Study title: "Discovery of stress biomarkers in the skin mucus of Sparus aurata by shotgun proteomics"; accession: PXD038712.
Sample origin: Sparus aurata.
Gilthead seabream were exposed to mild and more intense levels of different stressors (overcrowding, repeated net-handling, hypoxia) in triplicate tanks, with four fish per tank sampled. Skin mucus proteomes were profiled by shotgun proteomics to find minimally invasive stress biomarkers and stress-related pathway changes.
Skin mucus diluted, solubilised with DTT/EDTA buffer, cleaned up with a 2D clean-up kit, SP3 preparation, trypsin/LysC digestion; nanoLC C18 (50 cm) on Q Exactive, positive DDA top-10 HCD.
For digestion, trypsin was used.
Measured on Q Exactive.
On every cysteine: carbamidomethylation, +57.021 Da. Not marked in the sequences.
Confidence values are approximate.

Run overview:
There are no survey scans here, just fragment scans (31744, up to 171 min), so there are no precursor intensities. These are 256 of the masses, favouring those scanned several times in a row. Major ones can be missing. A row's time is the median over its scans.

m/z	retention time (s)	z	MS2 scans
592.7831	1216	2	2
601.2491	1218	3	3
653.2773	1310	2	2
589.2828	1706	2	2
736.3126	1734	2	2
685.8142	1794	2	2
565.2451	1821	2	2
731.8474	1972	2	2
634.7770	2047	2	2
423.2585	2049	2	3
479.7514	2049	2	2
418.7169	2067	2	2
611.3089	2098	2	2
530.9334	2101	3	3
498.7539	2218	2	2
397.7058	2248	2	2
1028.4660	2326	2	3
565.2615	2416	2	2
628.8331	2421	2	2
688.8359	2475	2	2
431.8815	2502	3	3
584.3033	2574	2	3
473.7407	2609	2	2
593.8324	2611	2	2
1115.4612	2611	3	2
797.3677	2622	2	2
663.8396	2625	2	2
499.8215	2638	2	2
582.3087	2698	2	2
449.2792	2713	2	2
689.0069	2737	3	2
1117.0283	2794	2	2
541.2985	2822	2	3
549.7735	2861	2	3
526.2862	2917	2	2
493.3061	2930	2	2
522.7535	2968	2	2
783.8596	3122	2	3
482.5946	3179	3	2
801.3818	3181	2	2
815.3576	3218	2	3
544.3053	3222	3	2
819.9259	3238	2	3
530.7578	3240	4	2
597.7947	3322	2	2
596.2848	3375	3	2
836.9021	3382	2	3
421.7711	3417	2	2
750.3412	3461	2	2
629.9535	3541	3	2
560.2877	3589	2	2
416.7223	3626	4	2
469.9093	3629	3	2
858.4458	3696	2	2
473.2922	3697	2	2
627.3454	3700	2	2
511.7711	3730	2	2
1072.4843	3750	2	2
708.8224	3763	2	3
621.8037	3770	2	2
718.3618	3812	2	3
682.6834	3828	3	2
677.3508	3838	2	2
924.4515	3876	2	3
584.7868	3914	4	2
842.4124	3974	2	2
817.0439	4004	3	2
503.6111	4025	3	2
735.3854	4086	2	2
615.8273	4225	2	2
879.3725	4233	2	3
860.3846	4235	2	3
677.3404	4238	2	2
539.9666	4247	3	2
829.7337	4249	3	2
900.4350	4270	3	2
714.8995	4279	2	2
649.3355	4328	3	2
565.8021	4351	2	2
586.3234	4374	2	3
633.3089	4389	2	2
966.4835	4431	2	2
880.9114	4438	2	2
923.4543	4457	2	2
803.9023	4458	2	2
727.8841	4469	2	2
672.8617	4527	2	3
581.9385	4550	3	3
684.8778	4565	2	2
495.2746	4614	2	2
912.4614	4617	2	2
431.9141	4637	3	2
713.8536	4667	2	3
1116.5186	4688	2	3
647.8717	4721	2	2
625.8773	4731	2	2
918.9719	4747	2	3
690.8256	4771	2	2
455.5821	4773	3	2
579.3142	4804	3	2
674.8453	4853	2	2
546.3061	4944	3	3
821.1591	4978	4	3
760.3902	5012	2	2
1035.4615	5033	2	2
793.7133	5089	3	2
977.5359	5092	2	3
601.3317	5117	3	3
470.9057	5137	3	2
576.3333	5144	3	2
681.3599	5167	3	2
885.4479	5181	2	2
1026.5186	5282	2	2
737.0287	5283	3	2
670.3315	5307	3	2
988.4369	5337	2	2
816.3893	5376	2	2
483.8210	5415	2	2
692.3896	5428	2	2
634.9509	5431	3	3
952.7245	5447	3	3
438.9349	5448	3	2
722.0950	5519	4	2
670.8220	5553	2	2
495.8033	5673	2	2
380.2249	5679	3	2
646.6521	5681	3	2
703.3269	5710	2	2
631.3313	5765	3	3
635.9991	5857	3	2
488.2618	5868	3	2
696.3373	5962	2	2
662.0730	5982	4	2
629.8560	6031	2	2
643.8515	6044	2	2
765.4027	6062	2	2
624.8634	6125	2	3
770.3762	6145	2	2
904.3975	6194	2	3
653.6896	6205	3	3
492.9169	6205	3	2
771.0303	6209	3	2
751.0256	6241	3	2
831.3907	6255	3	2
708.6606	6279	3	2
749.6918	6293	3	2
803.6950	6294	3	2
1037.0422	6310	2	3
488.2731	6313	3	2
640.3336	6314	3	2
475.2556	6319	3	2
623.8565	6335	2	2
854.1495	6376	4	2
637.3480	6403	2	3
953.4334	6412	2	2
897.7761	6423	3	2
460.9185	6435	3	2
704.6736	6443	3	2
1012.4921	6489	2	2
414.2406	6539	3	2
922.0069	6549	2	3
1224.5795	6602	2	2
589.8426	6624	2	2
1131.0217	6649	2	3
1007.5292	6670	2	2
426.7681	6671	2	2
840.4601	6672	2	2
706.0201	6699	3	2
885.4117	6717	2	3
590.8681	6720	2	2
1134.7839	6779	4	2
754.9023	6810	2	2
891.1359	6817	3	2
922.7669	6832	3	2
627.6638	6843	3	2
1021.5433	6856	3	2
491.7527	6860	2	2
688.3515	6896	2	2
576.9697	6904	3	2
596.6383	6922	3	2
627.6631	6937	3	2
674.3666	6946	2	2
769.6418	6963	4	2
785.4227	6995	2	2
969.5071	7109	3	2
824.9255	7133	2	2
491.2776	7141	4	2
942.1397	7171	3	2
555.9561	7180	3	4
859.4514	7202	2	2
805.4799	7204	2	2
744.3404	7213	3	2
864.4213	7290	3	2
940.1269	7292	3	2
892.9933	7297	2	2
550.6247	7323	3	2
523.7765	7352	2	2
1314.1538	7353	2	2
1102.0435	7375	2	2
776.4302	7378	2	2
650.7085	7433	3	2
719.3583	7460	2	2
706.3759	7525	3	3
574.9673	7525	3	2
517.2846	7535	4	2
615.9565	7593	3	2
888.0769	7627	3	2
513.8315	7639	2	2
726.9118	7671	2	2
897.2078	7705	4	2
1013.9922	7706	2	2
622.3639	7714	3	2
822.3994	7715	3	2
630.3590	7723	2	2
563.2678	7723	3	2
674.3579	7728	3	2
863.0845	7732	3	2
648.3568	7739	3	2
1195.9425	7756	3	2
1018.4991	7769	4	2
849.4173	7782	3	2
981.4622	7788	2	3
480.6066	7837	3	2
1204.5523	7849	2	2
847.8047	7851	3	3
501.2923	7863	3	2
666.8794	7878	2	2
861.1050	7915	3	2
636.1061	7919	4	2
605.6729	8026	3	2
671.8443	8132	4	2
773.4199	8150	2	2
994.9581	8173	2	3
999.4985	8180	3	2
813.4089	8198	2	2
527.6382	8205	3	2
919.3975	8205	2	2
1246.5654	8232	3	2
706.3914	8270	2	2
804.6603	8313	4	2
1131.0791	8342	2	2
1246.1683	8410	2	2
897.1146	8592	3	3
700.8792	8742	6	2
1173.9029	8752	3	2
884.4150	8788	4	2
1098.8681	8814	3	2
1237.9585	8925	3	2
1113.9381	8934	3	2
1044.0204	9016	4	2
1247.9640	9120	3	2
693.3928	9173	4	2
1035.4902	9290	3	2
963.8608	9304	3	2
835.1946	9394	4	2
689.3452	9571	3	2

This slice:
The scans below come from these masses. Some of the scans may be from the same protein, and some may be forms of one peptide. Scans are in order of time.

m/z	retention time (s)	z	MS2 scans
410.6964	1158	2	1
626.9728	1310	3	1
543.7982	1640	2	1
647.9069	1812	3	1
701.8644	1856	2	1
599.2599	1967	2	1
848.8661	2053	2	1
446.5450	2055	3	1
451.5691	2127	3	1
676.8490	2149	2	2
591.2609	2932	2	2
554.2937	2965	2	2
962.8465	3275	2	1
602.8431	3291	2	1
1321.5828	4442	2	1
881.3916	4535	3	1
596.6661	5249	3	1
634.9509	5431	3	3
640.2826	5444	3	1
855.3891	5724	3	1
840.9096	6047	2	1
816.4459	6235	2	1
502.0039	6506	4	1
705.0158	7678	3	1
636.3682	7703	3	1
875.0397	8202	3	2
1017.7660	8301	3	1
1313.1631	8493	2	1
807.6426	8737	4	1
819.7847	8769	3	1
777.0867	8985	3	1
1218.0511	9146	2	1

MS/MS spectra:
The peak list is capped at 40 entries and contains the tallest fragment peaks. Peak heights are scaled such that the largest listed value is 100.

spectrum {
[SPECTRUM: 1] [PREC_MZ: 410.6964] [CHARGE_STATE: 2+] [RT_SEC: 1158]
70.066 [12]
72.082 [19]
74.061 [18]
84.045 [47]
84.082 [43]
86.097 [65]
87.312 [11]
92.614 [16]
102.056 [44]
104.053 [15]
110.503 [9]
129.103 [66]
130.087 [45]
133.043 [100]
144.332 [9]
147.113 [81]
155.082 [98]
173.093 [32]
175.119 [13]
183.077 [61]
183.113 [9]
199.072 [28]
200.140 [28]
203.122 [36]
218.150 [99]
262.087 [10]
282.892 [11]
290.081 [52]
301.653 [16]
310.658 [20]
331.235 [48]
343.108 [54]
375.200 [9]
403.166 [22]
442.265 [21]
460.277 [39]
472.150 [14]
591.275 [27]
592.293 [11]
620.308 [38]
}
Peptide call: EACELAK (prob. 99%)
Peak annotations: 133.043 -> imm C(cam), 218.150 -> y2+, 147.113 -> y1+, 129.103 -> y1-H2O+, 86.097 -> imm L/I, 183.077 -> b2-H2O+, 343.108 -> b3-H2O+, 290.081 -> int CE, 331.235 -> y3+, 84.045 -> imm E-H2O, 130.087 -> y1-NH3+, 102.056 -> a1+, 84.082 -> imm K-NH3, 460.277 -> y4+, 620.308 -> y5+, 173.093 -> a2+, 200.140 -> y2-H2O+, 403.166 -> int CEL, 442.265 -> y4-H2O+, 310.658 -> y5++, 301.653 -> y5-H2O++, 472.150 -> b4-H2O+, 262.087 -> int CE-CO

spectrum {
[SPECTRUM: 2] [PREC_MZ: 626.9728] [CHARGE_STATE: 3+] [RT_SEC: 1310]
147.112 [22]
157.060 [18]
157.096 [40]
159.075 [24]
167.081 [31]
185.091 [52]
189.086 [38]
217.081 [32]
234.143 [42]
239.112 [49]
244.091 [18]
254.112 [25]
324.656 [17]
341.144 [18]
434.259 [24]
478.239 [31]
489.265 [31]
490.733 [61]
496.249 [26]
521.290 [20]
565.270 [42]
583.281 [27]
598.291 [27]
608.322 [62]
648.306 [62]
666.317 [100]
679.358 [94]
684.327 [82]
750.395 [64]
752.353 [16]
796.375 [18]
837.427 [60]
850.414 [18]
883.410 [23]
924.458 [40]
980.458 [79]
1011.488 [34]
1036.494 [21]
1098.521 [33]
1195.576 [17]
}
Peptide call: HTVSASTPSSSSAASSSISK (prob. 99%)
Peak annotations: 666.317 -> b7-H2O+, 679.358 -> y7+, 684.327 -> b7+, 750.395 -> y8+, 608.322 -> y6+, 837.427 -> y9+, 185.091 -> int PS, 239.112 -> b2+, 234.143 -> y2+, 565.270 -> b6-H2O+, 924.458 -> y10+, 157.096 -> int PS-CO, 189.086 -> int ST, 1011.488 -> y11+, 1098.521 -> y12+, 478.239 -> b5-H2O+, 167.081 -> int PS-H2O, 598.291 -> y13++, 583.281 -> b6+, 496.249 -> b5+, 434.259 -> y4+, 159.075 -> int SA, 147.112 -> y1+, 521.290 -> y5+, 1195.576 -> y13+

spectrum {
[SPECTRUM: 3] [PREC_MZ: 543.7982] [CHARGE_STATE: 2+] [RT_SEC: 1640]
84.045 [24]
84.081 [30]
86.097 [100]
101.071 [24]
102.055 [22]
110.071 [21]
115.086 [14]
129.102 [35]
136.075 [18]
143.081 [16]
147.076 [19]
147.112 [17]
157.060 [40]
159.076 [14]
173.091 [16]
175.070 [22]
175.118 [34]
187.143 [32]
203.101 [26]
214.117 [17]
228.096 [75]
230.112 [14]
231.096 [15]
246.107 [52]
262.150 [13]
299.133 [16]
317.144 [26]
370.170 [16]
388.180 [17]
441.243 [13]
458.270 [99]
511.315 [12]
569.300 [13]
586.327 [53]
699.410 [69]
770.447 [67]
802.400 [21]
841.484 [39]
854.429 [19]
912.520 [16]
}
Peptide call: SSAAALQPVSR (prob. 99%)
Peak annotations: 86.097 -> imm L/I, 458.270 -> y4+, 228.096 -> b3-H2O+, 699.410 -> y6+, 770.447 -> y7+, 586.327 -> y5+, 246.107 -> b3+, 157.060 -> b2-H2O+, 841.484 -> y8+, 175.118 -> y1+, 317.144 -> b4+, 101.071 -> imm Q, 84.045 -> imm Q-NH3, 175.070 -> b2+, 147.076 -> a2+, 388.180 -> b5+, 214.117 -> int AAA, 143.081 -> int AA, 370.170 -> b5-H2O+, 912.520 -> y9+, 299.133 -> b4-H2O+, 159.076 -> int SA, 115.086 -> int AA-CO, 230.112 -> int SAA, 262.150 -> y2+, 441.243 -> y4-NH3+, 569.300 -> y5-NH3+

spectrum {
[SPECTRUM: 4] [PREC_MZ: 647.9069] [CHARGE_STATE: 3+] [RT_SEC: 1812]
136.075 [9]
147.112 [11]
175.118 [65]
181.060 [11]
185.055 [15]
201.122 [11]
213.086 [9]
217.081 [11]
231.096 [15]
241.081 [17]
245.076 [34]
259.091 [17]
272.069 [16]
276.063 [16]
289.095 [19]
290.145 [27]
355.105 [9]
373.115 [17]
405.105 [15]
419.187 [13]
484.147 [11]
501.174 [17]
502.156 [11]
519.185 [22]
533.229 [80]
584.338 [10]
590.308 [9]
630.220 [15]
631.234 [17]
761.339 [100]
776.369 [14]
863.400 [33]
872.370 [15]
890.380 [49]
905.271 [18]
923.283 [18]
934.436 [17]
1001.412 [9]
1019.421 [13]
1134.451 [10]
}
Peptide call: QCTEECDEELDNEDR (prob. 99%)
Peak annotations: 761.339 -> y6+, 533.229 -> y4+, 175.118 -> y1+, 890.380 -> y7+, 245.076 -> int DE, 290.145 -> y2+, 519.185 -> b4+, 289.095 -> b2+, 905.271 -> b7-H2O+, 923.283 -> b7+, 501.174 -> b4-H2O+, 631.234 -> y5-NH3+, 241.081 -> int EE-H2O, 259.091 -> int EE, 373.115 -> b3-NH3+, 276.063 -> int CD, 272.069 -> b2-NH3+, 630.220 -> b5-H2O+, 872.370 -> y7-H2O+, 405.105 -> int ECD, 231.096 -> int TE, 419.187 -> y3+, 1019.421 -> y8+, 502.156 -> b4-NH3+, 217.081 -> int DE-CO, 1134.451 -> y9+, 213.086 -> int TE-H2O, 1001.412 -> y8-H2O+
Looks chimeric with: LSCASGEVCGVR/2 at m/z 647.80, with 201.122 -> b2+, 590.308 -> y5+, 776.369 -> y7+, 863.400 -> y8+, 934.436 -> y9+

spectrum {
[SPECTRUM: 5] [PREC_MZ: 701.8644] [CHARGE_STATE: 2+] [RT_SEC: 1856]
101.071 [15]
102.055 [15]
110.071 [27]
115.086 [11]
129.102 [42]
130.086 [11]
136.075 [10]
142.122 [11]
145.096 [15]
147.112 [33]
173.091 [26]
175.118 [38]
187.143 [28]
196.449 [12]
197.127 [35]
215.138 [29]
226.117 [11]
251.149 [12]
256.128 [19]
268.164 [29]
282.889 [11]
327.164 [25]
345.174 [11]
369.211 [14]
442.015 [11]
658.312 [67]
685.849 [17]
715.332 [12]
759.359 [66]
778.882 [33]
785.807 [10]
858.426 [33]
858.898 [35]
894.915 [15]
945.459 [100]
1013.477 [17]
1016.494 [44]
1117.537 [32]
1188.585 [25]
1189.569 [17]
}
Peptide call: ITATASVTPEQER (prob. 99%)
Peak annotations: 945.459 -> y8+, 658.312 -> y5+, 759.359 -> y6+, 1016.494 -> y9+, 175.118 -> y1+, 197.127 -> b2-H2O+, 858.426 -> y7+, 1117.537 -> y10+, 268.164 -> b3-H2O+, 215.138 -> b2+, 187.143 -> a2+, 173.091 -> int TA, 1188.585 -> y11+, 101.071 -> imm Q, 102.055 -> imm E, 145.096 -> int TA-CO, 369.211 -> b4-H2O+, 345.174 -> int TATA

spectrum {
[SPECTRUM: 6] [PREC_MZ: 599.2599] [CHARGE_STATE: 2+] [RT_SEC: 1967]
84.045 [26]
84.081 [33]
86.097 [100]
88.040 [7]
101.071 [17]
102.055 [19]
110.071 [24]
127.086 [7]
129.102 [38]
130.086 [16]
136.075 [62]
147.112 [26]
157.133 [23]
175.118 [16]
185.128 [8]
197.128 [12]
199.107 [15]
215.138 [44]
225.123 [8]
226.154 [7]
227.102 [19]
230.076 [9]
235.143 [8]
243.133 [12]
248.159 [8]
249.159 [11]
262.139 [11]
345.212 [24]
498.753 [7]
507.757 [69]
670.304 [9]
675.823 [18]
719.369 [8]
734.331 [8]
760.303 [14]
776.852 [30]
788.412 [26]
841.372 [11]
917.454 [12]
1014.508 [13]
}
Peptide call: M[+15.9949]SLIEEDGCK (prob. 60%)
Peak annotations: 86.097 -> imm L/I, 129.102 -> y1-H2O+, 84.081 -> imm K-NH3, 147.112 -> y1+, 84.045 -> imm E-H2O, 102.055 -> imm E, 130.086 -> y1-NH3+, 88.040 -> imm D

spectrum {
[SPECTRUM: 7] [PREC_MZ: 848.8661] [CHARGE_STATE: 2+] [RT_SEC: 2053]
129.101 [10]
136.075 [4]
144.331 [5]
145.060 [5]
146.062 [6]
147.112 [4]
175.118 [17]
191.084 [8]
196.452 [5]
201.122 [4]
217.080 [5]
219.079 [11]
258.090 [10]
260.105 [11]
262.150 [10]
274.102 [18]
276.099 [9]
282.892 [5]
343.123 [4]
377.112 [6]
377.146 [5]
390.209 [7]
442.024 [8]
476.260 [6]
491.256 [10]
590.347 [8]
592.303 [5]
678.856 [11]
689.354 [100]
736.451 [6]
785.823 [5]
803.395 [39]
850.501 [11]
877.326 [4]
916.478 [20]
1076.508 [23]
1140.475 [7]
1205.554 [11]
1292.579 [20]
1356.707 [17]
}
Peptide call: MSGESECLNPTTQSR (prob. 99%)
Peak annotations: 689.354 -> y6+, 803.395 -> y7+, 1076.508 -> y9+, 1292.579 -> y11+, 916.478 -> y8+, 274.102 -> int SGE, 175.118 -> y1+, 1205.554 -> y10+, 219.079 -> b2+, 491.256 -> y4+, 262.150 -> y2+, 258.090 -> b3-H2O+, 276.099 -> b3+, 191.084 -> a2+, 390.209 -> y3+, 377.112 -> int SEC, 217.080 -> int ES, 592.303 -> y5+, 145.060 -> int SG

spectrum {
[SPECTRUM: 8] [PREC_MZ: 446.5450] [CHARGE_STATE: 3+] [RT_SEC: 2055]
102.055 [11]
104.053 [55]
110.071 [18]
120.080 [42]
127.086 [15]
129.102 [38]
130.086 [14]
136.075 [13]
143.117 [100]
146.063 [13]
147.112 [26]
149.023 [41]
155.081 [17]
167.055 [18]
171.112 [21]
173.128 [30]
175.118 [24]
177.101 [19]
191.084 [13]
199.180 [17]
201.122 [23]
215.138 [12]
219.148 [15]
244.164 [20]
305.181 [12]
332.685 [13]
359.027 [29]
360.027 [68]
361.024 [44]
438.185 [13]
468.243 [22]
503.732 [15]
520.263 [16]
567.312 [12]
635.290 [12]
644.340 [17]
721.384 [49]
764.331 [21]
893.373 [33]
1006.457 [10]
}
Peptide call: MSLIEEDGCKR (prob. 99%)
Peak annotations: 104.053 -> imm M, 893.373 -> y7+, 175.118 -> y1+, 764.331 -> y6+, 520.263 -> y4+, 503.732 -> y8++, 191.084 -> a2+, 438.185 -> y7-H2O++, 635.290 -> y5+, 102.055 -> imm E, 1006.457 -> y8+

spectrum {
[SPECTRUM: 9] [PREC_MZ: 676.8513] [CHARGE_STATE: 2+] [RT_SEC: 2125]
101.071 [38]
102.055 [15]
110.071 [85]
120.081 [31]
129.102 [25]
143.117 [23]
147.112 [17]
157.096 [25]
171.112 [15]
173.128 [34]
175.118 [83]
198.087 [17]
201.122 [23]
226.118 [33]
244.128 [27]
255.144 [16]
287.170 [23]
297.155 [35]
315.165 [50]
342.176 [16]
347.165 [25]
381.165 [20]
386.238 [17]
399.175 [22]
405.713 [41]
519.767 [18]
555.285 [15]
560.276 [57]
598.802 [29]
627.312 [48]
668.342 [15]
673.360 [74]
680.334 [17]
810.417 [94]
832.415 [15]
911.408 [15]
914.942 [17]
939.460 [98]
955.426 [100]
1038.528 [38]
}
Peptide call: VGSAVEHLNVGDR (prob. 99%)
Peak annotations: 939.460 -> y8+, 810.417 -> y7+, 110.071 -> imm H, 175.118 -> y1+, 673.360 -> y6+, 560.276 -> y5+, 315.165 -> b4+, 627.312 -> y12++, 405.713 -> y7++, 1038.528 -> y9+, 297.155 -> b4-H2O+, 226.118 -> b3-H2O+, 598.802 -> y11++, 244.128 -> b3+, 157.096 -> b2+, 347.165 -> y3+, 129.102 -> a2+, 143.117 -> int AV-CO, 287.170 -> a4+, 519.767 -> y9++, 680.334 -> b7+, 102.055 -> imm E, 555.285 -> y10++, 171.112 -> int AV

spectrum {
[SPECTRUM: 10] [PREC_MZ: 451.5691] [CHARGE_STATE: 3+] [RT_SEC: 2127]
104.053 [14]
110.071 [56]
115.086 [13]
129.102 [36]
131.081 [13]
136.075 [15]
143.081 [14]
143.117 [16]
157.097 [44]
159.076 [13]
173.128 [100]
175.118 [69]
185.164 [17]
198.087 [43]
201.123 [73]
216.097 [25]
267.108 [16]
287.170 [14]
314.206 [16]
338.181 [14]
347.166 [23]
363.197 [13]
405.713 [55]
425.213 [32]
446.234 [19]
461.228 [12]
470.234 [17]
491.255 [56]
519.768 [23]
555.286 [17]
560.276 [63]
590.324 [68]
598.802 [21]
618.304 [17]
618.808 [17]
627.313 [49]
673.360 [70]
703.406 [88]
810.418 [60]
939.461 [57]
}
The same neutral mass as scan 9, in a different charge state and at about the same time. Shared peaks include scan 9's y6+, y7+, y7++, y8+, y9++, y10++, y11++ and y12++.
Peptide call: VGSAVEHLNVGDR (prob. 99%)
Peak annotations: 673.360 -> y6+, 175.118 -> y1+, 560.276 -> y5+, 810.418 -> y7+, 939.461 -> y8+, 110.071 -> imm H, 405.713 -> y7++, 627.313 -> y12++, 157.097 -> b2+, 198.087 -> int GSA-H2O, 129.102 -> a2+, 216.097 -> int GSA, 347.166 -> y3+, 519.768 -> y9++, 598.802 -> y11++, 446.234 -> y4+, 618.808 -> y12-H2O++ isotope, 618.304 -> y12-H2O++, 470.234 -> y8++, 555.286 -> y10++, 267.108 -> int EH, 159.076 -> int SA, 131.081 -> int SA-CO, 461.228 -> y8-H2O++
Looks chimeric with: SLLVQTSR/2 at m/z 452.27, with 201.123 -> b2+, 314.206 -> b3+, 363.197 -> y3+, 491.255 -> y4+, 590.324 -> y5+, 703.406 -> y6+

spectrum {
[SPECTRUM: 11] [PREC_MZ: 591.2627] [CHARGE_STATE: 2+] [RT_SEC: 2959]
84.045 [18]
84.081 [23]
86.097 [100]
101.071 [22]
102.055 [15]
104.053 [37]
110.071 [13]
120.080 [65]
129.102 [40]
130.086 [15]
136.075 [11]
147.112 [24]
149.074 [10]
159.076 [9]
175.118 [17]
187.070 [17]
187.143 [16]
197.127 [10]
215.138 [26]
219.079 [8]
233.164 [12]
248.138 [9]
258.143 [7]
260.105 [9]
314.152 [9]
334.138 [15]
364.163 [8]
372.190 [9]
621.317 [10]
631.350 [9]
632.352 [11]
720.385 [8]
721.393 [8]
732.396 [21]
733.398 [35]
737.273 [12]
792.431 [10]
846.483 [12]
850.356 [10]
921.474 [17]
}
Against scan 8, this peptide measures about 156.10 Da lighter. Moved by the same mass: scan 8's y4+ to 364.163 (y3+ here), y7+ to 737.273 (y6+ here), y8+ to 850.356 (y7+ here).
Peptide call: MSLIEEDGCK (prob. 99%)
Peak annotations: 86.097 -> imm L/I, 129.102 -> y1-H2O+, 104.053 -> imm M, 147.112 -> y1+, 84.081 -> imm K-NH3, 84.045 -> imm E-H2O, 102.055 -> imm E, 130.086 -> y1-NH3+, 737.273 -> y6+, 850.356 -> y7+, 314.152 -> b3-H2O+, 219.079 -> b2+, 364.163 -> y3+

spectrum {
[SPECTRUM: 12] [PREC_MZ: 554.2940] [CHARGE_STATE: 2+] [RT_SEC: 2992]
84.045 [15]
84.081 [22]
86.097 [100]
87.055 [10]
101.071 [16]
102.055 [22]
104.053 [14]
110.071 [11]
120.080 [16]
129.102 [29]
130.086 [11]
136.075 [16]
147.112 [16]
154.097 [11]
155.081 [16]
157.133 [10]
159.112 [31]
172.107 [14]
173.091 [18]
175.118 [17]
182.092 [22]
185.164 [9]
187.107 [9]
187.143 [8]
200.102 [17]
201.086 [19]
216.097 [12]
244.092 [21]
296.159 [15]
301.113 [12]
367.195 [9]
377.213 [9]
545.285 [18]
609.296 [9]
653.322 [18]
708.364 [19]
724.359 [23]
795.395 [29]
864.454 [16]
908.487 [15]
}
Peptide call: QAIAAFETTR (prob. 99%)
Peak annotations: 86.097 -> imm L/I, 795.395 -> y7+, 724.359 -> y6+, 102.055 -> imm E, 182.092 -> b2-H2O+, 545.285 -> precursor-H2O++, 653.322 -> y5+, 200.102 -> b2+, 175.118 -> y1+, 101.071 -> a1+, 120.080 -> imm F, 908.487 -> y8+, 84.045 -> imm E-H2O, 296.159 -> b3-NH3+, 172.107 -> a2+, 367.195 -> b4-NH3+, 377.213 -> y3+

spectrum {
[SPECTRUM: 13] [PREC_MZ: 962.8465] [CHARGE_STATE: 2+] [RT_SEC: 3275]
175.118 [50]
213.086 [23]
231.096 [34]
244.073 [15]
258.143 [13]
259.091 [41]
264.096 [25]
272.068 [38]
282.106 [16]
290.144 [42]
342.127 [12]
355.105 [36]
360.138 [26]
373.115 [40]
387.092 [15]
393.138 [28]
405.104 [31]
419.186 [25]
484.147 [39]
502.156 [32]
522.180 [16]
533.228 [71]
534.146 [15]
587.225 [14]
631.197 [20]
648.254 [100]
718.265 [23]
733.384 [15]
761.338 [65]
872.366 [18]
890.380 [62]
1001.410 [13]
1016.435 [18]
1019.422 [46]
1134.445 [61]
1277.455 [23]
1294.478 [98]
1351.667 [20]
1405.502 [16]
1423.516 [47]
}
Relative to scan 4, this peptide measures about 17.02 Da lighter. The peaks in common include that scan's y1+, y2+, y3+, y4+, y6+, y7+, y8+ and y9+. Moved by the same mass: that scan's b2+ to 272.068, b4+ to 502.156.
Peptide call: [-17.0265]-QCTEECDEELDNEDR (prob. 99%)
Peak annotations: 648.254 -> y5+, 1294.478 -> y10+, 533.228 -> y4+, 761.338 -> y6+, 890.380 -> y7+, 1134.445 -> y9+, 175.118 -> y1+, 1423.516 -> y11+, 1019.422 -> y8+, 290.144 -> y2+, 259.091 -> int EE, 373.115 -> b3+, 484.147 -> b4-H2O+, 272.068 -> b2+, 355.105 -> b3-H2O+, 231.096 -> int TE, 502.156 -> b4+, 405.104 -> int ECD, 360.138 -> int TEE, 419.186 -> y3+, 213.086 -> int TE-H2O, 1277.455 -> y10-NH3+, 631.197 -> b5+, 872.366 -> y7-H2O+, 1405.502 -> y11-H2O+, 244.073 -> a2+, 534.146 -> int EECD, 387.092 -> int ECD-H2O, 1001.410 -> y8-H2O+, 342.127 -> int TEE-H2O

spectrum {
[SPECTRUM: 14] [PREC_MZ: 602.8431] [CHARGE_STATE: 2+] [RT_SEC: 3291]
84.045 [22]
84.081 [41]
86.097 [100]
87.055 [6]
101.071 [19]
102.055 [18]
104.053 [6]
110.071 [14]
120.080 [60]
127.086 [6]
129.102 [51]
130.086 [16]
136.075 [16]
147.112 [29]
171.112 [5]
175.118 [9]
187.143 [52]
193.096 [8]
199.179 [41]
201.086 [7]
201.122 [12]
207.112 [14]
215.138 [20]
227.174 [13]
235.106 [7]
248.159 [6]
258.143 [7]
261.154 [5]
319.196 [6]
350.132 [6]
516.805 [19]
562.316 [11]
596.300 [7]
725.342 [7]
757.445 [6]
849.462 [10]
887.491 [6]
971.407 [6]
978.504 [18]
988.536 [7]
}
Peptide call: LIESSLGSVATK (prob. 99%)
Peak annotations: 86.097 -> imm L/I, 129.102 -> y1-H2O+, 199.179 -> a2+, 84.081 -> imm K-NH3, 147.112 -> y1+, 84.045 -> imm E-H2O, 978.504 -> y10+, 102.055 -> imm E, 130.086 -> y1-NH3+, 227.174 -> b2+, 562.316 -> y6+, 849.462 -> y9+, 258.143 -> int SLG, 319.196 -> y3+, 248.159 -> y2+
Looks chimeric with: FSDMEFSNTK/2 at m/z 603.26, with 235.106 -> b2+, 350.132 -> b3+, 596.300 -> y5+, 725.342 -> y6+, 971.407 -> y8+

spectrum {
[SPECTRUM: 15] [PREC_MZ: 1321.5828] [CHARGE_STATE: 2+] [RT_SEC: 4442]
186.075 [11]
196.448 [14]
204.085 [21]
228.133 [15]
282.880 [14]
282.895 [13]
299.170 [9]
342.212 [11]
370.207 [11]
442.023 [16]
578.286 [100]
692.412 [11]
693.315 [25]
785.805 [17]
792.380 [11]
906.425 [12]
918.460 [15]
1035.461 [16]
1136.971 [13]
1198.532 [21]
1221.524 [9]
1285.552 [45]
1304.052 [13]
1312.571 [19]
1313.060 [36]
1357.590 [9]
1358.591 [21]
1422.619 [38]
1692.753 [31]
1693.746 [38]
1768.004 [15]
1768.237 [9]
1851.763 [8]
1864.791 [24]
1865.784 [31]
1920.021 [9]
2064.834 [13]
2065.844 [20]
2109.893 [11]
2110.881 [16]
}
Peptide call: GGIAAYNMGDGNVHSYENVDGSTTGR (prob. 99%)
Peak annotations: 578.286 -> y6+, 1285.552 -> y12+, 1693.746 -> y16+ isotope, 1422.619 -> y13+, 1313.060 -> precursor-NH3++, 1692.753 -> y16+, 1865.784 -> y18+ isotope, 693.315 -> y7+, 1864.791 -> y18+, 1198.532 -> y11+, 2065.844 -> b20+ isotope, 1312.571 -> precursor-H2O++, 2110.881 -> y20+ isotope, 1035.461 -> y10+, 228.133 -> b3+, 2064.834 -> b20+, 1136.971 -> y21++, 906.425 -> y9+, 792.380 -> y8+, 2109.893 -> y20+, 342.212 -> a5+, 370.207 -> b5+, 1357.590 -> b14+, 299.170 -> b4+

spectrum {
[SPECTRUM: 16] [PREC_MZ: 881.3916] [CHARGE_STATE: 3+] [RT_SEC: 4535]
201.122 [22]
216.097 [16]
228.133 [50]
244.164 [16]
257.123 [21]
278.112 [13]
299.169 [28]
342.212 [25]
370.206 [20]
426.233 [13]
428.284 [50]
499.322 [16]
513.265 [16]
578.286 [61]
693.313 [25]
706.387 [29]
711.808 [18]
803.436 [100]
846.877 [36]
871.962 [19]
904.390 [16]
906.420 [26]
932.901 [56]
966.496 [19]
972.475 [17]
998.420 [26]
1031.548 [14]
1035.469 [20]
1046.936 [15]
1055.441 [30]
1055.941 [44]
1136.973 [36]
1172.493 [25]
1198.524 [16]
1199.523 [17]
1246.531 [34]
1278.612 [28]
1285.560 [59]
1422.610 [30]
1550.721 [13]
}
The same neutral mass as scan 15, at another charge, but 2 min later. Recurring here: that scan's y6+, y7+, y9+, y10+, y11+, y12+, y13+ and y21++.
Peptide call: GGIAAYNMGDGNVHSYENVDGSTTGR (prob. 99%)
Peak annotations: 578.286 -> y6+, 1285.560 -> y12+, 932.901 -> y18++, 228.133 -> b3+, 1055.941 -> y20++ isotope, 846.877 -> y16++, 1136.973 -> y21++, 1422.610 -> y13+, 1055.441 -> y20++, 299.169 -> b4+, 998.420 -> y19++, 906.420 -> y9+, 1172.493 -> y22++, 693.313 -> y7+, 342.212 -> a5+, 370.206 -> b5+, 1035.469 -> y10+, 711.808 -> y13++, 1199.523 -> y11+ isotope, 1198.524 -> y11+, 904.390 -> y17++, 1046.936 -> y20-NH3++, 278.112 -> int YN

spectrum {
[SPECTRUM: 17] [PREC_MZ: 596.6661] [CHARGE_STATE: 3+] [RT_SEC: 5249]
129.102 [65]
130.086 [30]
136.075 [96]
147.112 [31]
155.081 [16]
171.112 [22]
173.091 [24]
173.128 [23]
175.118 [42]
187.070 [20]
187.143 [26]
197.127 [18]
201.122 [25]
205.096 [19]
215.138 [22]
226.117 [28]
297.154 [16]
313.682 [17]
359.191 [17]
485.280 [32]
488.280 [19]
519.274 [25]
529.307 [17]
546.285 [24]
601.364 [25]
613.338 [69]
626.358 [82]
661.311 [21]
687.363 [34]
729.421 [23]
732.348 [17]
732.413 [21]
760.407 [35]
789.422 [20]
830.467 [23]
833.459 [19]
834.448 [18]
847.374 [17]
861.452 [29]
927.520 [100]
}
Peptide call: RNTIQFTPTQIEAIR (prob. 99%)
Peak annotations: 927.520 -> y8+, 613.338 -> b5+, 175.118 -> y1+, 760.407 -> b6+, 485.280 -> b4+, 861.452 -> b7+, 601.364 -> y5+, 729.421 -> y6+, 830.467 -> y7+, 732.413 -> a6+, 833.459 -> a7+, 488.280 -> y4+

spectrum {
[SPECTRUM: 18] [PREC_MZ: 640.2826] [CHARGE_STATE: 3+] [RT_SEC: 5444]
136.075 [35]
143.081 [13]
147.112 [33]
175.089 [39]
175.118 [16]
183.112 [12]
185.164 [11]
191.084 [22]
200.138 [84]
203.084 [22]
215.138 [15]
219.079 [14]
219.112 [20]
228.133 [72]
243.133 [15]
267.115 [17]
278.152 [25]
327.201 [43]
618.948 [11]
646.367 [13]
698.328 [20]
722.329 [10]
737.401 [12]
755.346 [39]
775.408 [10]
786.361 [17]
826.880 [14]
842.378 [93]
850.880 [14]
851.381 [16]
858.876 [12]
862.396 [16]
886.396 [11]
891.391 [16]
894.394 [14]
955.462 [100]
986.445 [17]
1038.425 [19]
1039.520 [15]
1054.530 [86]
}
Peptide call: M[+15.9949]AEQAERYEDMASLMK (prob. 90%)
Peak annotations: 136.075 -> imm Y, 147.112 -> y1+, 278.152 -> y2+, 191.084 -> a2+, 786.361 -> y13++, 851.381 -> y14++ isotope, 219.079 -> b2+, 850.880 -> y14++, 618.948 -> precursor-CH4SO+++, 886.396 -> y15++, 722.329 -> y12++

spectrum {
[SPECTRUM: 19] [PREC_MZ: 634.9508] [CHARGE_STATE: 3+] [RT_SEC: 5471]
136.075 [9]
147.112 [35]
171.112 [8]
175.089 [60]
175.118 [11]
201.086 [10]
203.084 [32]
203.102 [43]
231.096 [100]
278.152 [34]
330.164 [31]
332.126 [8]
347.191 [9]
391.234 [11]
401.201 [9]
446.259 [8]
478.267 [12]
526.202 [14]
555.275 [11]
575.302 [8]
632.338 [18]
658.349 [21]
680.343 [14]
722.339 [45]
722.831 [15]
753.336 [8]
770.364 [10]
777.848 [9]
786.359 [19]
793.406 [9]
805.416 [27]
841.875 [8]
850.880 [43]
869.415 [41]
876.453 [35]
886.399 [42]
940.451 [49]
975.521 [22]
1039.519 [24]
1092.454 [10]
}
Against scan 18, the neutral mass is about 16.00 Da lighter. Shared peaks include that scan's y1+, y2+, y13++, y14++ and y15++. Moved by the same mass: that scan's b2+ to 203.084.
Peptide call: MAEQAERYEDMASLMK (prob. 99%)
Peak annotations: 175.089 -> a2+, 850.880 -> y14++, 886.399 -> y15++, 147.112 -> y1+, 278.152 -> y2+, 203.084 -> b2+, 786.359 -> y13++, 680.343 -> y6+, 478.267 -> y4+, 391.234 -> y3+, 201.086 -> int AE, 136.075 -> imm Y, 777.848 -> y13-NH3++, 332.126 -> b3+, 841.875 -> y14-H2O++
Looks chimeric with: KDDPVTNLNNAFEVAEK/3 at m/z 635.31, with 347.191 -> y3+, 446.259 -> y4+, 555.275 -> b5+, 575.302 -> y5+, 770.364 -> b7+, 793.406 -> y7+

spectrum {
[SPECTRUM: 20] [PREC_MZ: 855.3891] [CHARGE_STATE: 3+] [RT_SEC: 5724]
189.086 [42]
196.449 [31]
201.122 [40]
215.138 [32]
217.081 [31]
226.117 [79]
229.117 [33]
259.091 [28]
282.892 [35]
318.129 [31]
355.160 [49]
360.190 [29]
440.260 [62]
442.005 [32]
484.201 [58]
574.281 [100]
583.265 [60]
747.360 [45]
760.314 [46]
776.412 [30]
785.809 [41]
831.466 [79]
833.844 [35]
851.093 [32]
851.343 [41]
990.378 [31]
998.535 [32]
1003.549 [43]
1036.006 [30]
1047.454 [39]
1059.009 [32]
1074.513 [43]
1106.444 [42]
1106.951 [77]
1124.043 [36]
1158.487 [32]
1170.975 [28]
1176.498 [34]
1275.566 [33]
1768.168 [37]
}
Peptide call: TSELVEFPQEEVEEENTPNSEK (prob. 90%)
Peak annotations: 574.281 -> y5+, 189.086 -> b2+, 1047.454 -> y9+, 1176.498 -> y10+, 1275.566 -> y11+, 1158.487 -> y10-H2O+, 318.129 -> b3+

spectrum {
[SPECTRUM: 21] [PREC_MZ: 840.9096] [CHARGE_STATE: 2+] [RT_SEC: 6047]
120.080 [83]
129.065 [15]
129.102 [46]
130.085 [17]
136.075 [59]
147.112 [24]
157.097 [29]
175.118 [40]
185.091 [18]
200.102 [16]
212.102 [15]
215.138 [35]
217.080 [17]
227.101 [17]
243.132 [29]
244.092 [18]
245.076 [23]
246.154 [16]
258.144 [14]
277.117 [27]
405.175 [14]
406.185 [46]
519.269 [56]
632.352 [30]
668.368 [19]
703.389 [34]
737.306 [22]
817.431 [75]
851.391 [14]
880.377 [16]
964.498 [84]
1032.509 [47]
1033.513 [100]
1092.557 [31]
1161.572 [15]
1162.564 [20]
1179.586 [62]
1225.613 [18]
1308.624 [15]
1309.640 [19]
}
Peptide call: VGTDESQFNAILCAR (prob. 90%)
Peak annotations: 964.498 -> y8+, 120.080 -> imm F, 817.431 -> y7+, 1179.586 -> y10+, 519.269 -> y4+, 129.102 -> a2+, 406.185 -> y3+, 175.118 -> y1+, 703.389 -> y6+, 1092.557 -> y9+, 632.352 -> y5+, 157.097 -> b2+, 245.076 -> int DE, 1162.564 -> y10-NH3+, 217.080 -> int TD, 246.154 -> y2+, 1161.572 -> y10-H2O+, 1308.624 -> y11+, 258.144 -> b3+

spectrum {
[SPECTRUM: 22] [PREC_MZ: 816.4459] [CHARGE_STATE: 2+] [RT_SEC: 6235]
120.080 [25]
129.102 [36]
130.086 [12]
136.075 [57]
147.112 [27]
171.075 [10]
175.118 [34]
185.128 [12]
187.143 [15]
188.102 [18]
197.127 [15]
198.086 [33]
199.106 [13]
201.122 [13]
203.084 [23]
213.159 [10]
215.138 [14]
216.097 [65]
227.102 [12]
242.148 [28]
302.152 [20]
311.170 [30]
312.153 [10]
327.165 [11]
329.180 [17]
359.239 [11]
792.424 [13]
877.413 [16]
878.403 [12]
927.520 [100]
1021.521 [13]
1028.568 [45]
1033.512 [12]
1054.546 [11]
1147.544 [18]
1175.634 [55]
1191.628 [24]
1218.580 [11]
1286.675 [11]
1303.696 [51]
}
Relative to scan 17, the neutral mass is about 156.10 Da lighter. Recurring here: scan 17's y1+ and y8+. Shifted by that mass: scan 17's b4+ to 329.180 (b3+ here).
Peptide call: NTIQFTPTQIEAIR (prob. 90%)
Peak annotations: 927.520 -> y8+, 216.097 -> b2+, 1175.634 -> y10+, 1303.696 -> y11+, 1028.568 -> y9+, 175.118 -> y1+, 198.086 -> b2-H2O+, 311.170 -> b3-H2O+, 242.148 -> int IQ, 120.080 -> imm F, 188.102 -> a2+, 329.180 -> b3+, 187.143 -> int TI-CO, 197.127 -> int TI-H2O, 215.138 -> int TI, 199.106 -> int TP, 185.128 -> int AI, 359.239 -> y3+, 327.165 -> int PTQ, 1286.675 -> y11-NH3+, 312.153 -> b3-NH3+

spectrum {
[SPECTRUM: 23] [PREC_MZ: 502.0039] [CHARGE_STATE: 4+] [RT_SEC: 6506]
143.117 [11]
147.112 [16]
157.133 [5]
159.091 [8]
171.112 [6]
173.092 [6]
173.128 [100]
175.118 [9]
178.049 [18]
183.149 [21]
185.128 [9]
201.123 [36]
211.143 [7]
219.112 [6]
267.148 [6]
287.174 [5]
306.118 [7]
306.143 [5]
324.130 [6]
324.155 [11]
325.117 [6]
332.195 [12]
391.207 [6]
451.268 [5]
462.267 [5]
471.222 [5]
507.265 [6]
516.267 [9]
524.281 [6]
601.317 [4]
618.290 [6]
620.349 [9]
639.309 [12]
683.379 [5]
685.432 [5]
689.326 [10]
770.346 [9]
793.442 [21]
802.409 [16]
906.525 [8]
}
Peptide call: EGHIYGFGLANYHQLGTK (prob. 90%)
Peak annotations: 201.123 -> y4-NH3++, 147.112 -> y1+, 516.267 -> y9++, 306.118 -> b3-H2O+, 219.112 -> b4++, 507.265 -> y9-H2O++, 324.130 -> b3+, 683.379 -> y6+, 287.174 -> y3-H2O+, 601.317 -> y11++

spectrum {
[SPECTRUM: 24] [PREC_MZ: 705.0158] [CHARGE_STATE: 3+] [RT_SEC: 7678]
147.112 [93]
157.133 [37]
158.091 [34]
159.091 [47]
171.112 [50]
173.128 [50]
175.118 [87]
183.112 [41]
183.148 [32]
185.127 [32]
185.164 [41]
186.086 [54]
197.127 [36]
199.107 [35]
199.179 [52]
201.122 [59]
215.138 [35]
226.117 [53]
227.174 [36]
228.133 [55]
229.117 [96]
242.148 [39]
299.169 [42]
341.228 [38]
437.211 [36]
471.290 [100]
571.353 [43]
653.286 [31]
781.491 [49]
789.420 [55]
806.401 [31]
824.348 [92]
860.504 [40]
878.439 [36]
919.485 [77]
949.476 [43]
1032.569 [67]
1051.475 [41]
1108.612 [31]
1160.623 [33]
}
Peptide call: HEAVSANDLNLAEFMPQVK (prob. 90%)
Peak annotations: 471.290 -> y4+, 147.112 -> y1+, 824.348 -> b8+, 949.476 -> y8+, 299.169 -> int NLA, 1051.475 -> b10+, 878.439 -> y7+, 437.211 -> b4+

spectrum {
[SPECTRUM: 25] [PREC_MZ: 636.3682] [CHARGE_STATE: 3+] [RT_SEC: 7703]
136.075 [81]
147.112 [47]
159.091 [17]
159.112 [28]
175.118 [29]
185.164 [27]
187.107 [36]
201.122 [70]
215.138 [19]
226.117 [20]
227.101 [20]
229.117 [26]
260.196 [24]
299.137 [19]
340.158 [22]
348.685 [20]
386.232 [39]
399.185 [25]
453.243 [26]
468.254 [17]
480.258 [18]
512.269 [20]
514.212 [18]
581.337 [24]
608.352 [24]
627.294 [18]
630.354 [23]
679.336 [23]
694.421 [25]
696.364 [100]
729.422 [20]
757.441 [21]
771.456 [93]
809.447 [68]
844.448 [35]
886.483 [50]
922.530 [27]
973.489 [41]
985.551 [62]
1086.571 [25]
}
Peptide call: DIKPQNLLVDPETAILK (prob. 99%)
Peak annotations: 696.364 -> b6+, 771.456 -> y7+, 201.122 -> a2+, 809.447 -> b7+, 985.551 -> y9+, 886.483 -> y8+, 147.112 -> y1+, 386.232 -> y7++, 922.530 -> b8+, 453.243 -> int PQNL, 229.117 -> b2+, 399.185 -> int PETA, 260.196 -> y2+, 630.354 -> precursor-H2O+++, 679.336 -> b6-NH3+, 340.158 -> int PQN, 348.685 -> b6++, 226.117 -> int PQ, 227.101 -> int PE, 512.269 -> int PETAI, 468.254 -> int KPQN

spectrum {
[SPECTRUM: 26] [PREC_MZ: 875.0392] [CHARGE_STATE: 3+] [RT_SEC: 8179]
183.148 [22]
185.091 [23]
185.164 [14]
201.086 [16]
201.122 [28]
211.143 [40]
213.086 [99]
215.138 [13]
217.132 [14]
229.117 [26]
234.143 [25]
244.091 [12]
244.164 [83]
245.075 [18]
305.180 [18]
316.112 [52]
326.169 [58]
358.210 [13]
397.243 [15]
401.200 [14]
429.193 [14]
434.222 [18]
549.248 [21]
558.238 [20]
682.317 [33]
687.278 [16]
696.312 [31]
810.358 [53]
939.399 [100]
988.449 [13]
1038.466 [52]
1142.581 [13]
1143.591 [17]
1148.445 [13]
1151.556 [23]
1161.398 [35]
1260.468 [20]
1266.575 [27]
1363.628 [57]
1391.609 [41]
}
Peptide call: AEDIEEEDDDVPDLVENFDEASK (prob. 99%)
Peak annotations: 939.399 -> y8+, 213.086 -> int PD, 326.169 -> int PDL, 1363.628 -> y12+, 810.358 -> y7+, 1038.466 -> y9+, 316.112 -> b3+, 1161.398 -> b10+, 682.317 -> y12++, 696.312 -> y6+, 201.122 -> int DI-CO, 1266.575 -> y11+, 229.117 -> int DI, 234.143 -> y2+, 1151.556 -> y10+, 185.091 -> int PD-CO, 549.248 -> y5+, 1260.468 -> b11+, 558.238 -> b5+, 434.222 -> y4+, 245.075 -> int ED, 305.180 -> y3+, 687.278 -> b6+, 201.086 -> b2+, 401.200 -> a4+, 429.193 -> b4+, 244.091 -> int EN

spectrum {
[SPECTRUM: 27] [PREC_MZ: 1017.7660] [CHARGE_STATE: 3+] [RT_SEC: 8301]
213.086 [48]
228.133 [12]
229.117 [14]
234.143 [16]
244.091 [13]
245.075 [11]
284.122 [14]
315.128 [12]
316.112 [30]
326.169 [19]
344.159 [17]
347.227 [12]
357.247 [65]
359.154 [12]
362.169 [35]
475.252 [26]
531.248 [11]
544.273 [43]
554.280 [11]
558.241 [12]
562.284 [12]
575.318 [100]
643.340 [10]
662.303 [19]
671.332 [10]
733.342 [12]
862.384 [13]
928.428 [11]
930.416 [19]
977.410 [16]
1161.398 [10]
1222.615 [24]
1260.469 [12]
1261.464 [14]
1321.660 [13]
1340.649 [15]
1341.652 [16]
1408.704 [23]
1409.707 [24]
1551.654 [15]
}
Relative to scan 26, the neutral mass is about 428.18 Da heavier. The peaks in common include that scan's b3+, b5+, b10+ and b11+. Moved by the same mass: scan 26's y4+ to 862.384 (y8+ here), y5+ to 977.410 (y9+ here).
Peptide call: AEDIEEEDDDVPDLVENFDEASKNEAN (prob. 90%)
Peak annotations: 316.112 -> b3+, 662.303 -> y6+, 977.410 -> y9+, 1261.464 -> b11+ isotope, 862.384 -> y8+, 1260.469 -> b11+, 315.128 -> y3-H2O+, 733.342 -> y7+, 558.241 -> b5+, 1161.398 -> b10+

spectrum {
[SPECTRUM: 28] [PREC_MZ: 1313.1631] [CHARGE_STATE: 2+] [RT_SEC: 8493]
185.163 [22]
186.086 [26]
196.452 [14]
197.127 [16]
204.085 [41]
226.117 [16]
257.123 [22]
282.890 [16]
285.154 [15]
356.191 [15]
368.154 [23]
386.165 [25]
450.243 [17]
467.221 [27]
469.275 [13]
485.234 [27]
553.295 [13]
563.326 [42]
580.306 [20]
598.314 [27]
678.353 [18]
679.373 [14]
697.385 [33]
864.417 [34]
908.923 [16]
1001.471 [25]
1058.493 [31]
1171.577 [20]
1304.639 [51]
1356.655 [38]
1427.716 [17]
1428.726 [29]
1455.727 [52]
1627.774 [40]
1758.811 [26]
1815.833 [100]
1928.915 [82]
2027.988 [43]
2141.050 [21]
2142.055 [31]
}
Peptide call: EAGQVLVLGMGDVGQLGHGEDIFQR (prob. 99%)
Peak annotations: 1815.833 -> y17+, 1928.915 -> y18+, 1455.727 -> y13+, 1304.639 -> precursor-NH3++, 2027.988 -> y19+, 563.326 -> y4+, 1627.774 -> y15+, 1356.655 -> y12+, 864.417 -> y7+, 697.385 -> b7+, 1058.493 -> y9+, 2142.055 -> y20+ isotope, 598.314 -> b6+, 485.234 -> b5+, 467.221 -> b5-H2O+, 1758.811 -> y16+, 186.086 -> int GQ, 386.165 -> b4+, 1001.471 -> y8+, 368.154 -> b4-H2O+, 257.123 -> int AGQ, 2141.050 -> y20+, 1171.577 -> y10+, 580.306 -> b6-H2O+, 678.353 -> y5+, 450.243 -> y3+, 285.154 -> int GQV, 356.191 -> int AGQV, 679.373 -> b7-H2O+

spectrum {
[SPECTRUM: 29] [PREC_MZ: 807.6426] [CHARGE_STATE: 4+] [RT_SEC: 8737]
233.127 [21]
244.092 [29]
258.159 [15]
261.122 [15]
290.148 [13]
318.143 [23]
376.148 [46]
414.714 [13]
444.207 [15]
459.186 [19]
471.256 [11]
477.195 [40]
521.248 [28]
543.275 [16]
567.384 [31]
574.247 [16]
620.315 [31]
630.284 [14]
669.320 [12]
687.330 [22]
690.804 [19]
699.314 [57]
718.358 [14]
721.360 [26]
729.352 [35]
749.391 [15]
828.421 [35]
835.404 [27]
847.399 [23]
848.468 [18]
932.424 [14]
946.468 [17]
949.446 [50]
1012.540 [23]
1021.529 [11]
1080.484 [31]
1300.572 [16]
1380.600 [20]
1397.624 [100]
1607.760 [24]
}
Peptide call: WVDTQVVLAMPYDTPIPGYMNNTVNTMR picked at isotope +1 (prob. 90%)
Peak annotations: 1397.624 -> y12+, 699.314 -> y12++, 949.446 -> y8+, 376.148 -> int PYD, 477.195 -> int PYDT, 729.352 -> b6+, 828.421 -> b7+, 1080.484 -> y9+, 620.315 -> y5+, 521.248 -> y4+, 835.404 -> y7+, 721.360 -> y6+, 1607.760 -> y14+, 318.143 -> int PGY, 1012.540 -> b9+, 687.330 -> int PYDTPI, 233.127 -> int PY-CO, 1380.600 -> y12-NH3+, 690.804 -> y12-NH3++, 1300.572 -> y11+, 574.247 -> int PYDTP, 261.122 -> int PY, 258.159 -> a2+, 444.207 -> int VDTQ, 630.284 -> b5+, 932.424 -> y8-NH3+

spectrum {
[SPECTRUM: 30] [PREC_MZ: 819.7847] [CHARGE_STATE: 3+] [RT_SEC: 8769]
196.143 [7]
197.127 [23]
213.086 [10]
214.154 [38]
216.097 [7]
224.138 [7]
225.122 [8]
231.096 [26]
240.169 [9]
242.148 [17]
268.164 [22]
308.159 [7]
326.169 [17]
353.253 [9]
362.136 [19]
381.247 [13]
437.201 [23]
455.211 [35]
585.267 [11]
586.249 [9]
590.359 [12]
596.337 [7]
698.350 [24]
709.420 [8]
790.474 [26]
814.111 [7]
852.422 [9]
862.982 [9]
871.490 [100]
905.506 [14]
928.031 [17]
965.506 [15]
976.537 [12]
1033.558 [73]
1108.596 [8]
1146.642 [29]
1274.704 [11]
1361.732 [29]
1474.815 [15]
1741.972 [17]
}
Peptide call: QLTEMLPGILSQLGADSLSSLRK (prob. 99%)
Peak annotations: 871.490 -> y17++, 1033.558 -> y10+, 214.154 -> a2+, 455.211 -> b4-NH3+, 1146.642 -> y11+, 1361.732 -> y13+, 231.096 -> int TE, 790.474 -> y7+, 698.350 -> b6-H2O+, 268.164 -> int LPG, 362.136 -> int TEM, 928.031 -> y18++, 242.148 -> b2+, 326.169 -> b3-NH3+, 1741.972 -> y17+, 1474.815 -> y14+, 965.506 -> b9-H2O+, 905.506 -> y8+, 381.247 -> int LPGI, 590.359 -> y5+, 976.537 -> y9+, 585.267 -> b5-H2O+, 1274.704 -> y12+, 213.086 -> int TE-H2O, 852.422 -> b8-H2O+, 862.982 -> y17-NH3++, 586.249 -> b5-NH3+, 225.122 -> b2-NH3+, 1108.596 -> y21++, 596.337 -> int PGILSQ, 224.138 -> b2-H2O+, 814.111 -> precursor-NH3+++, 216.097 -> int SQ

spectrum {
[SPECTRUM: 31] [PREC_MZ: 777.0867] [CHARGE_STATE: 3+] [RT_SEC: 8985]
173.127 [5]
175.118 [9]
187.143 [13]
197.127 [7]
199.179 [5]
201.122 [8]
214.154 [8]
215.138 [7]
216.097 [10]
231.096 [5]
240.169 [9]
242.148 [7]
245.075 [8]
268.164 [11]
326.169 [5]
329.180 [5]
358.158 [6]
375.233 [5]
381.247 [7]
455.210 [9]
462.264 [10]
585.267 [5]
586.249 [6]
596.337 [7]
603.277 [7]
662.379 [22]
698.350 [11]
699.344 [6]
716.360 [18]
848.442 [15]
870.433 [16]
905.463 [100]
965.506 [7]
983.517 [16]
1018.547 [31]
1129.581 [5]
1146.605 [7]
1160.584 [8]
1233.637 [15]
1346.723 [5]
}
Relative to scan 30, the neutral mass is about 128.09 Da lighter. Recurring here: that scan's b2+. Shifted by that mass: that scan's y5+ to 462.264 (y4+ here), y7+ to 662.379 (y6+ here), y9+ to 848.442 (y8+ here), y10+ to 905.463 (y9+ here), y11+ to 1018.547 (y10+ here).
Peptide call: QLTEMLPGILSQLGADSLSSLR (prob. 99%)
Peak annotations: 905.463 -> y9+, 1018.547 -> y10+, 662.379 -> y6+, 716.360 -> b6+, 983.517 -> b9+, 870.433 -> b8+, 848.442 -> y8+, 1233.637 -> y12+, 187.143 -> int LT-CO, 698.350 -> b6-H2O+, 268.164 -> int LPG, 462.264 -> y4+, 216.097 -> int SQ, 455.210 -> b4-NH3+, 175.118 -> y1+, 214.154 -> a2+, 201.122 -> int LS, 603.277 -> b5+, 242.148 -> b2+, 381.247 -> int LPGI, 1146.605 -> y11+, 215.138 -> int LT, 596.337 -> int PGILSQ, 965.506 -> b9-H2O+, 197.127 -> int LT-H2O, 586.249 -> b5-NH3+, 375.233 -> y3+, 231.096 -> int TE, 326.169 -> b3-NH3+, 173.127 -> int LS-CO, 329.180 -> int LSQ, 1129.581 -> y11-NH3+, 585.267 -> b5-H2O+, 1346.723 -> y13+

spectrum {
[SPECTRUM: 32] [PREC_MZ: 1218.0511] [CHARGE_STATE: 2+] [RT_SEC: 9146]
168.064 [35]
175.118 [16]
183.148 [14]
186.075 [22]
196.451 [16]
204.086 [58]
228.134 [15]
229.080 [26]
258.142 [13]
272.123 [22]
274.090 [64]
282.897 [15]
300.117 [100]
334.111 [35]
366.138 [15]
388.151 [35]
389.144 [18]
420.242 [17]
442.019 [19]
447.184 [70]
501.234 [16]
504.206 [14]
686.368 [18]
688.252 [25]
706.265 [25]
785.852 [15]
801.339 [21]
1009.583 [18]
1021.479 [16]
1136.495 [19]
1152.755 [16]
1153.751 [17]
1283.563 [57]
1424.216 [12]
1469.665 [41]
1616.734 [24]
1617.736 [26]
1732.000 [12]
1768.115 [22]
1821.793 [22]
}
Peptide call: [+42.0106]-ADAFGDSLFSVFDDEQQTTTAK (prob. 99%)
Peak annotations: 300.117 -> b3+, 447.184 -> b4+, 1283.563 -> y11+, 1469.665 -> y13+, 1617.736 -> y14+ isotope, 229.080 -> b2+, 688.252 -> b7-H2O+, 706.265 -> b7+, 1616.734 -> y14+, 272.123 -> a3+, 801.339 -> b8-H2O+, 1136.495 -> y10+, 420.242 -> y4+, 1021.479 -> y9+, 504.206 -> b5+

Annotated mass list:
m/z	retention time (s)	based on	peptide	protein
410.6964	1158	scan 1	EACELAK	ywhaz
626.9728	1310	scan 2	HTVSASTPSSSSAASSSISK	PIK3C2A
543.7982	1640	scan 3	SSAAALQPVSR	poldip3
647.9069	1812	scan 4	QCTEECDEELDNEDR	ywhaz
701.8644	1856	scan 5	ITATASVTPEQER	SLK
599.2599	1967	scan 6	M[+15.9949]SLIEEDGCK (uncertain)	PYGL, if the peptide is right
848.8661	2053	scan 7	MSGESECLNPTTQSR	SLK
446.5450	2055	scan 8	MSLIEEDGCKR	PYGL
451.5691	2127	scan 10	VGSAVEHLNVGDR	SORD
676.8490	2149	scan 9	VGSAVEHLNVGDR	SORD
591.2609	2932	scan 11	MSLIEEDGCK	PYGL
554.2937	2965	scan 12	QAIAAFETTR	SORD
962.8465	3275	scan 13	[-17.0265]-QCTEECDEELDNEDR	ywhaz
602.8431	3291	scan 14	LIESSLGSVATK	PIK3C2A
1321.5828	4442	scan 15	GGIAAYNMGDGNVHSYENVDGSTTGR	Lysozyme g (A0A671VPW1)
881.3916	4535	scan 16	GGIAAYNMGDGNVHSYENVDGSTTGR	Lysozyme g (A0A671VPW1)
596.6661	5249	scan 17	RNTIQFTPTQIEAIR	AQR
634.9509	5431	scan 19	MAEQAERYEDMASLMK	ywhaz
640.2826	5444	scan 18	M[+15.9949]AEQAERYEDMASLMK	ywhaz
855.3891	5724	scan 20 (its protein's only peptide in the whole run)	TSELVEFPQEEVEEENTPNSEK	HLTF (rests on one peptide)
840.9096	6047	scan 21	VGTDESQFNAILCAR	Annexin (A0A671XDR7)
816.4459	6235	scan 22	NTIQFTPTQIEAIR	AQR
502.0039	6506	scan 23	EGHIYGFGLANYHQLGTK	RCC1
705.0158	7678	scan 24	HEAVSANDLNLAEFMPQVK	MTREX
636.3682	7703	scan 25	DIKPQNLLVDPETAILK	GSK3A
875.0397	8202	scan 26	AEDIEEEDDDVPDLVENFDEASK	a variant or close relative of Transcription factor BTF3 (A0A671VFF9)
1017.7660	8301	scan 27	AEDIEEEDDDVPDLVENFDEASKNEAN	a variant or close relative of Transcription factor BTF3 (A0A671VFF9)
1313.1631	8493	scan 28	EAGQVLVLGMGDVGQLGHGEDIFQR	RCC1
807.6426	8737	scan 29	WVDTQVVLAMPYDTPIPGYMNNTVNTMR picked at isotope +1	PYGL
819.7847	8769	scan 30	QLTEMLPGILSQLGADSLSSLRK	a variant or close relative of Transcription factor BTF3 (A0A671VFF9)
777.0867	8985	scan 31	QLTEMLPGILSQLGADSLSSLR	a variant or close relative of Transcription factor BTF3 (A0A671VFF9)
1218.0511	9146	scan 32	[+42.0106]-ADAFGDSLFSVFDDEQQTTTAK	MTREX

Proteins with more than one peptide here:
- Scans 1, 4, 13, 18 and 19: 3 peptides of 14-3-3 domain-containing protein (ywhaz, A0A671TNW1). These scans cover residues 13-43 and 188-194 of its 247 residues.
- Scans 2 and 14: 2 peptides of Phosphatidylinositol 4-phosphate 3-kinase C2 domain-containing subunit alpha (PIK3C2A, A0A671YHS2). These scans cover residues 43-62 and 1414-1425 of its 1728 residues.
- Scans 5 and 7: 2 peptides of non-specific serine/threonine protein kinase (SLK, A0A671WEK7). These scans cover residues 1059-1071 and 1175-1189 of its 1204 residues.
- Scans 8, 11 and 29: 3 peptides of Alpha-1,4 glucan phosphorylase (PYGL, A0A671WEA0). These scans cover residues 216-243 and 427-437 of its 853 residues. Scan 6 may belong here too.
- Scans 9, 10 and 12: 2 peptides of Sorbitol dehydrogenase (SORD, A0A671VAM2). These scans cover residues 75-87 and 327-336 of its 354 residues.
- Scans 17 and 22: 2 peptides of RNA helicase aquarius (AQR, A0A671V0T6). These scans cover residues 801-815 of its 1468 residues.
- Scans 23 and 28: 2 peptides of Regulator of chromosome condensation 1 (RCC1, A0A671W5U6). These scans cover residues 35-59 and 261-278 of its 424 residues.
- Scans 24 and 32: 2 peptides of Exosome RNA helicase MTR4 (MTREX, A0A671V4T6). These scans cover residues 2-23 and 72-90 of its 1036 residues.
- Scans 26, 27, 30 and 31: 4 peptides of Transcription factor BTF3 (LOC115571890, A0A671VFF9) or of its close relatives.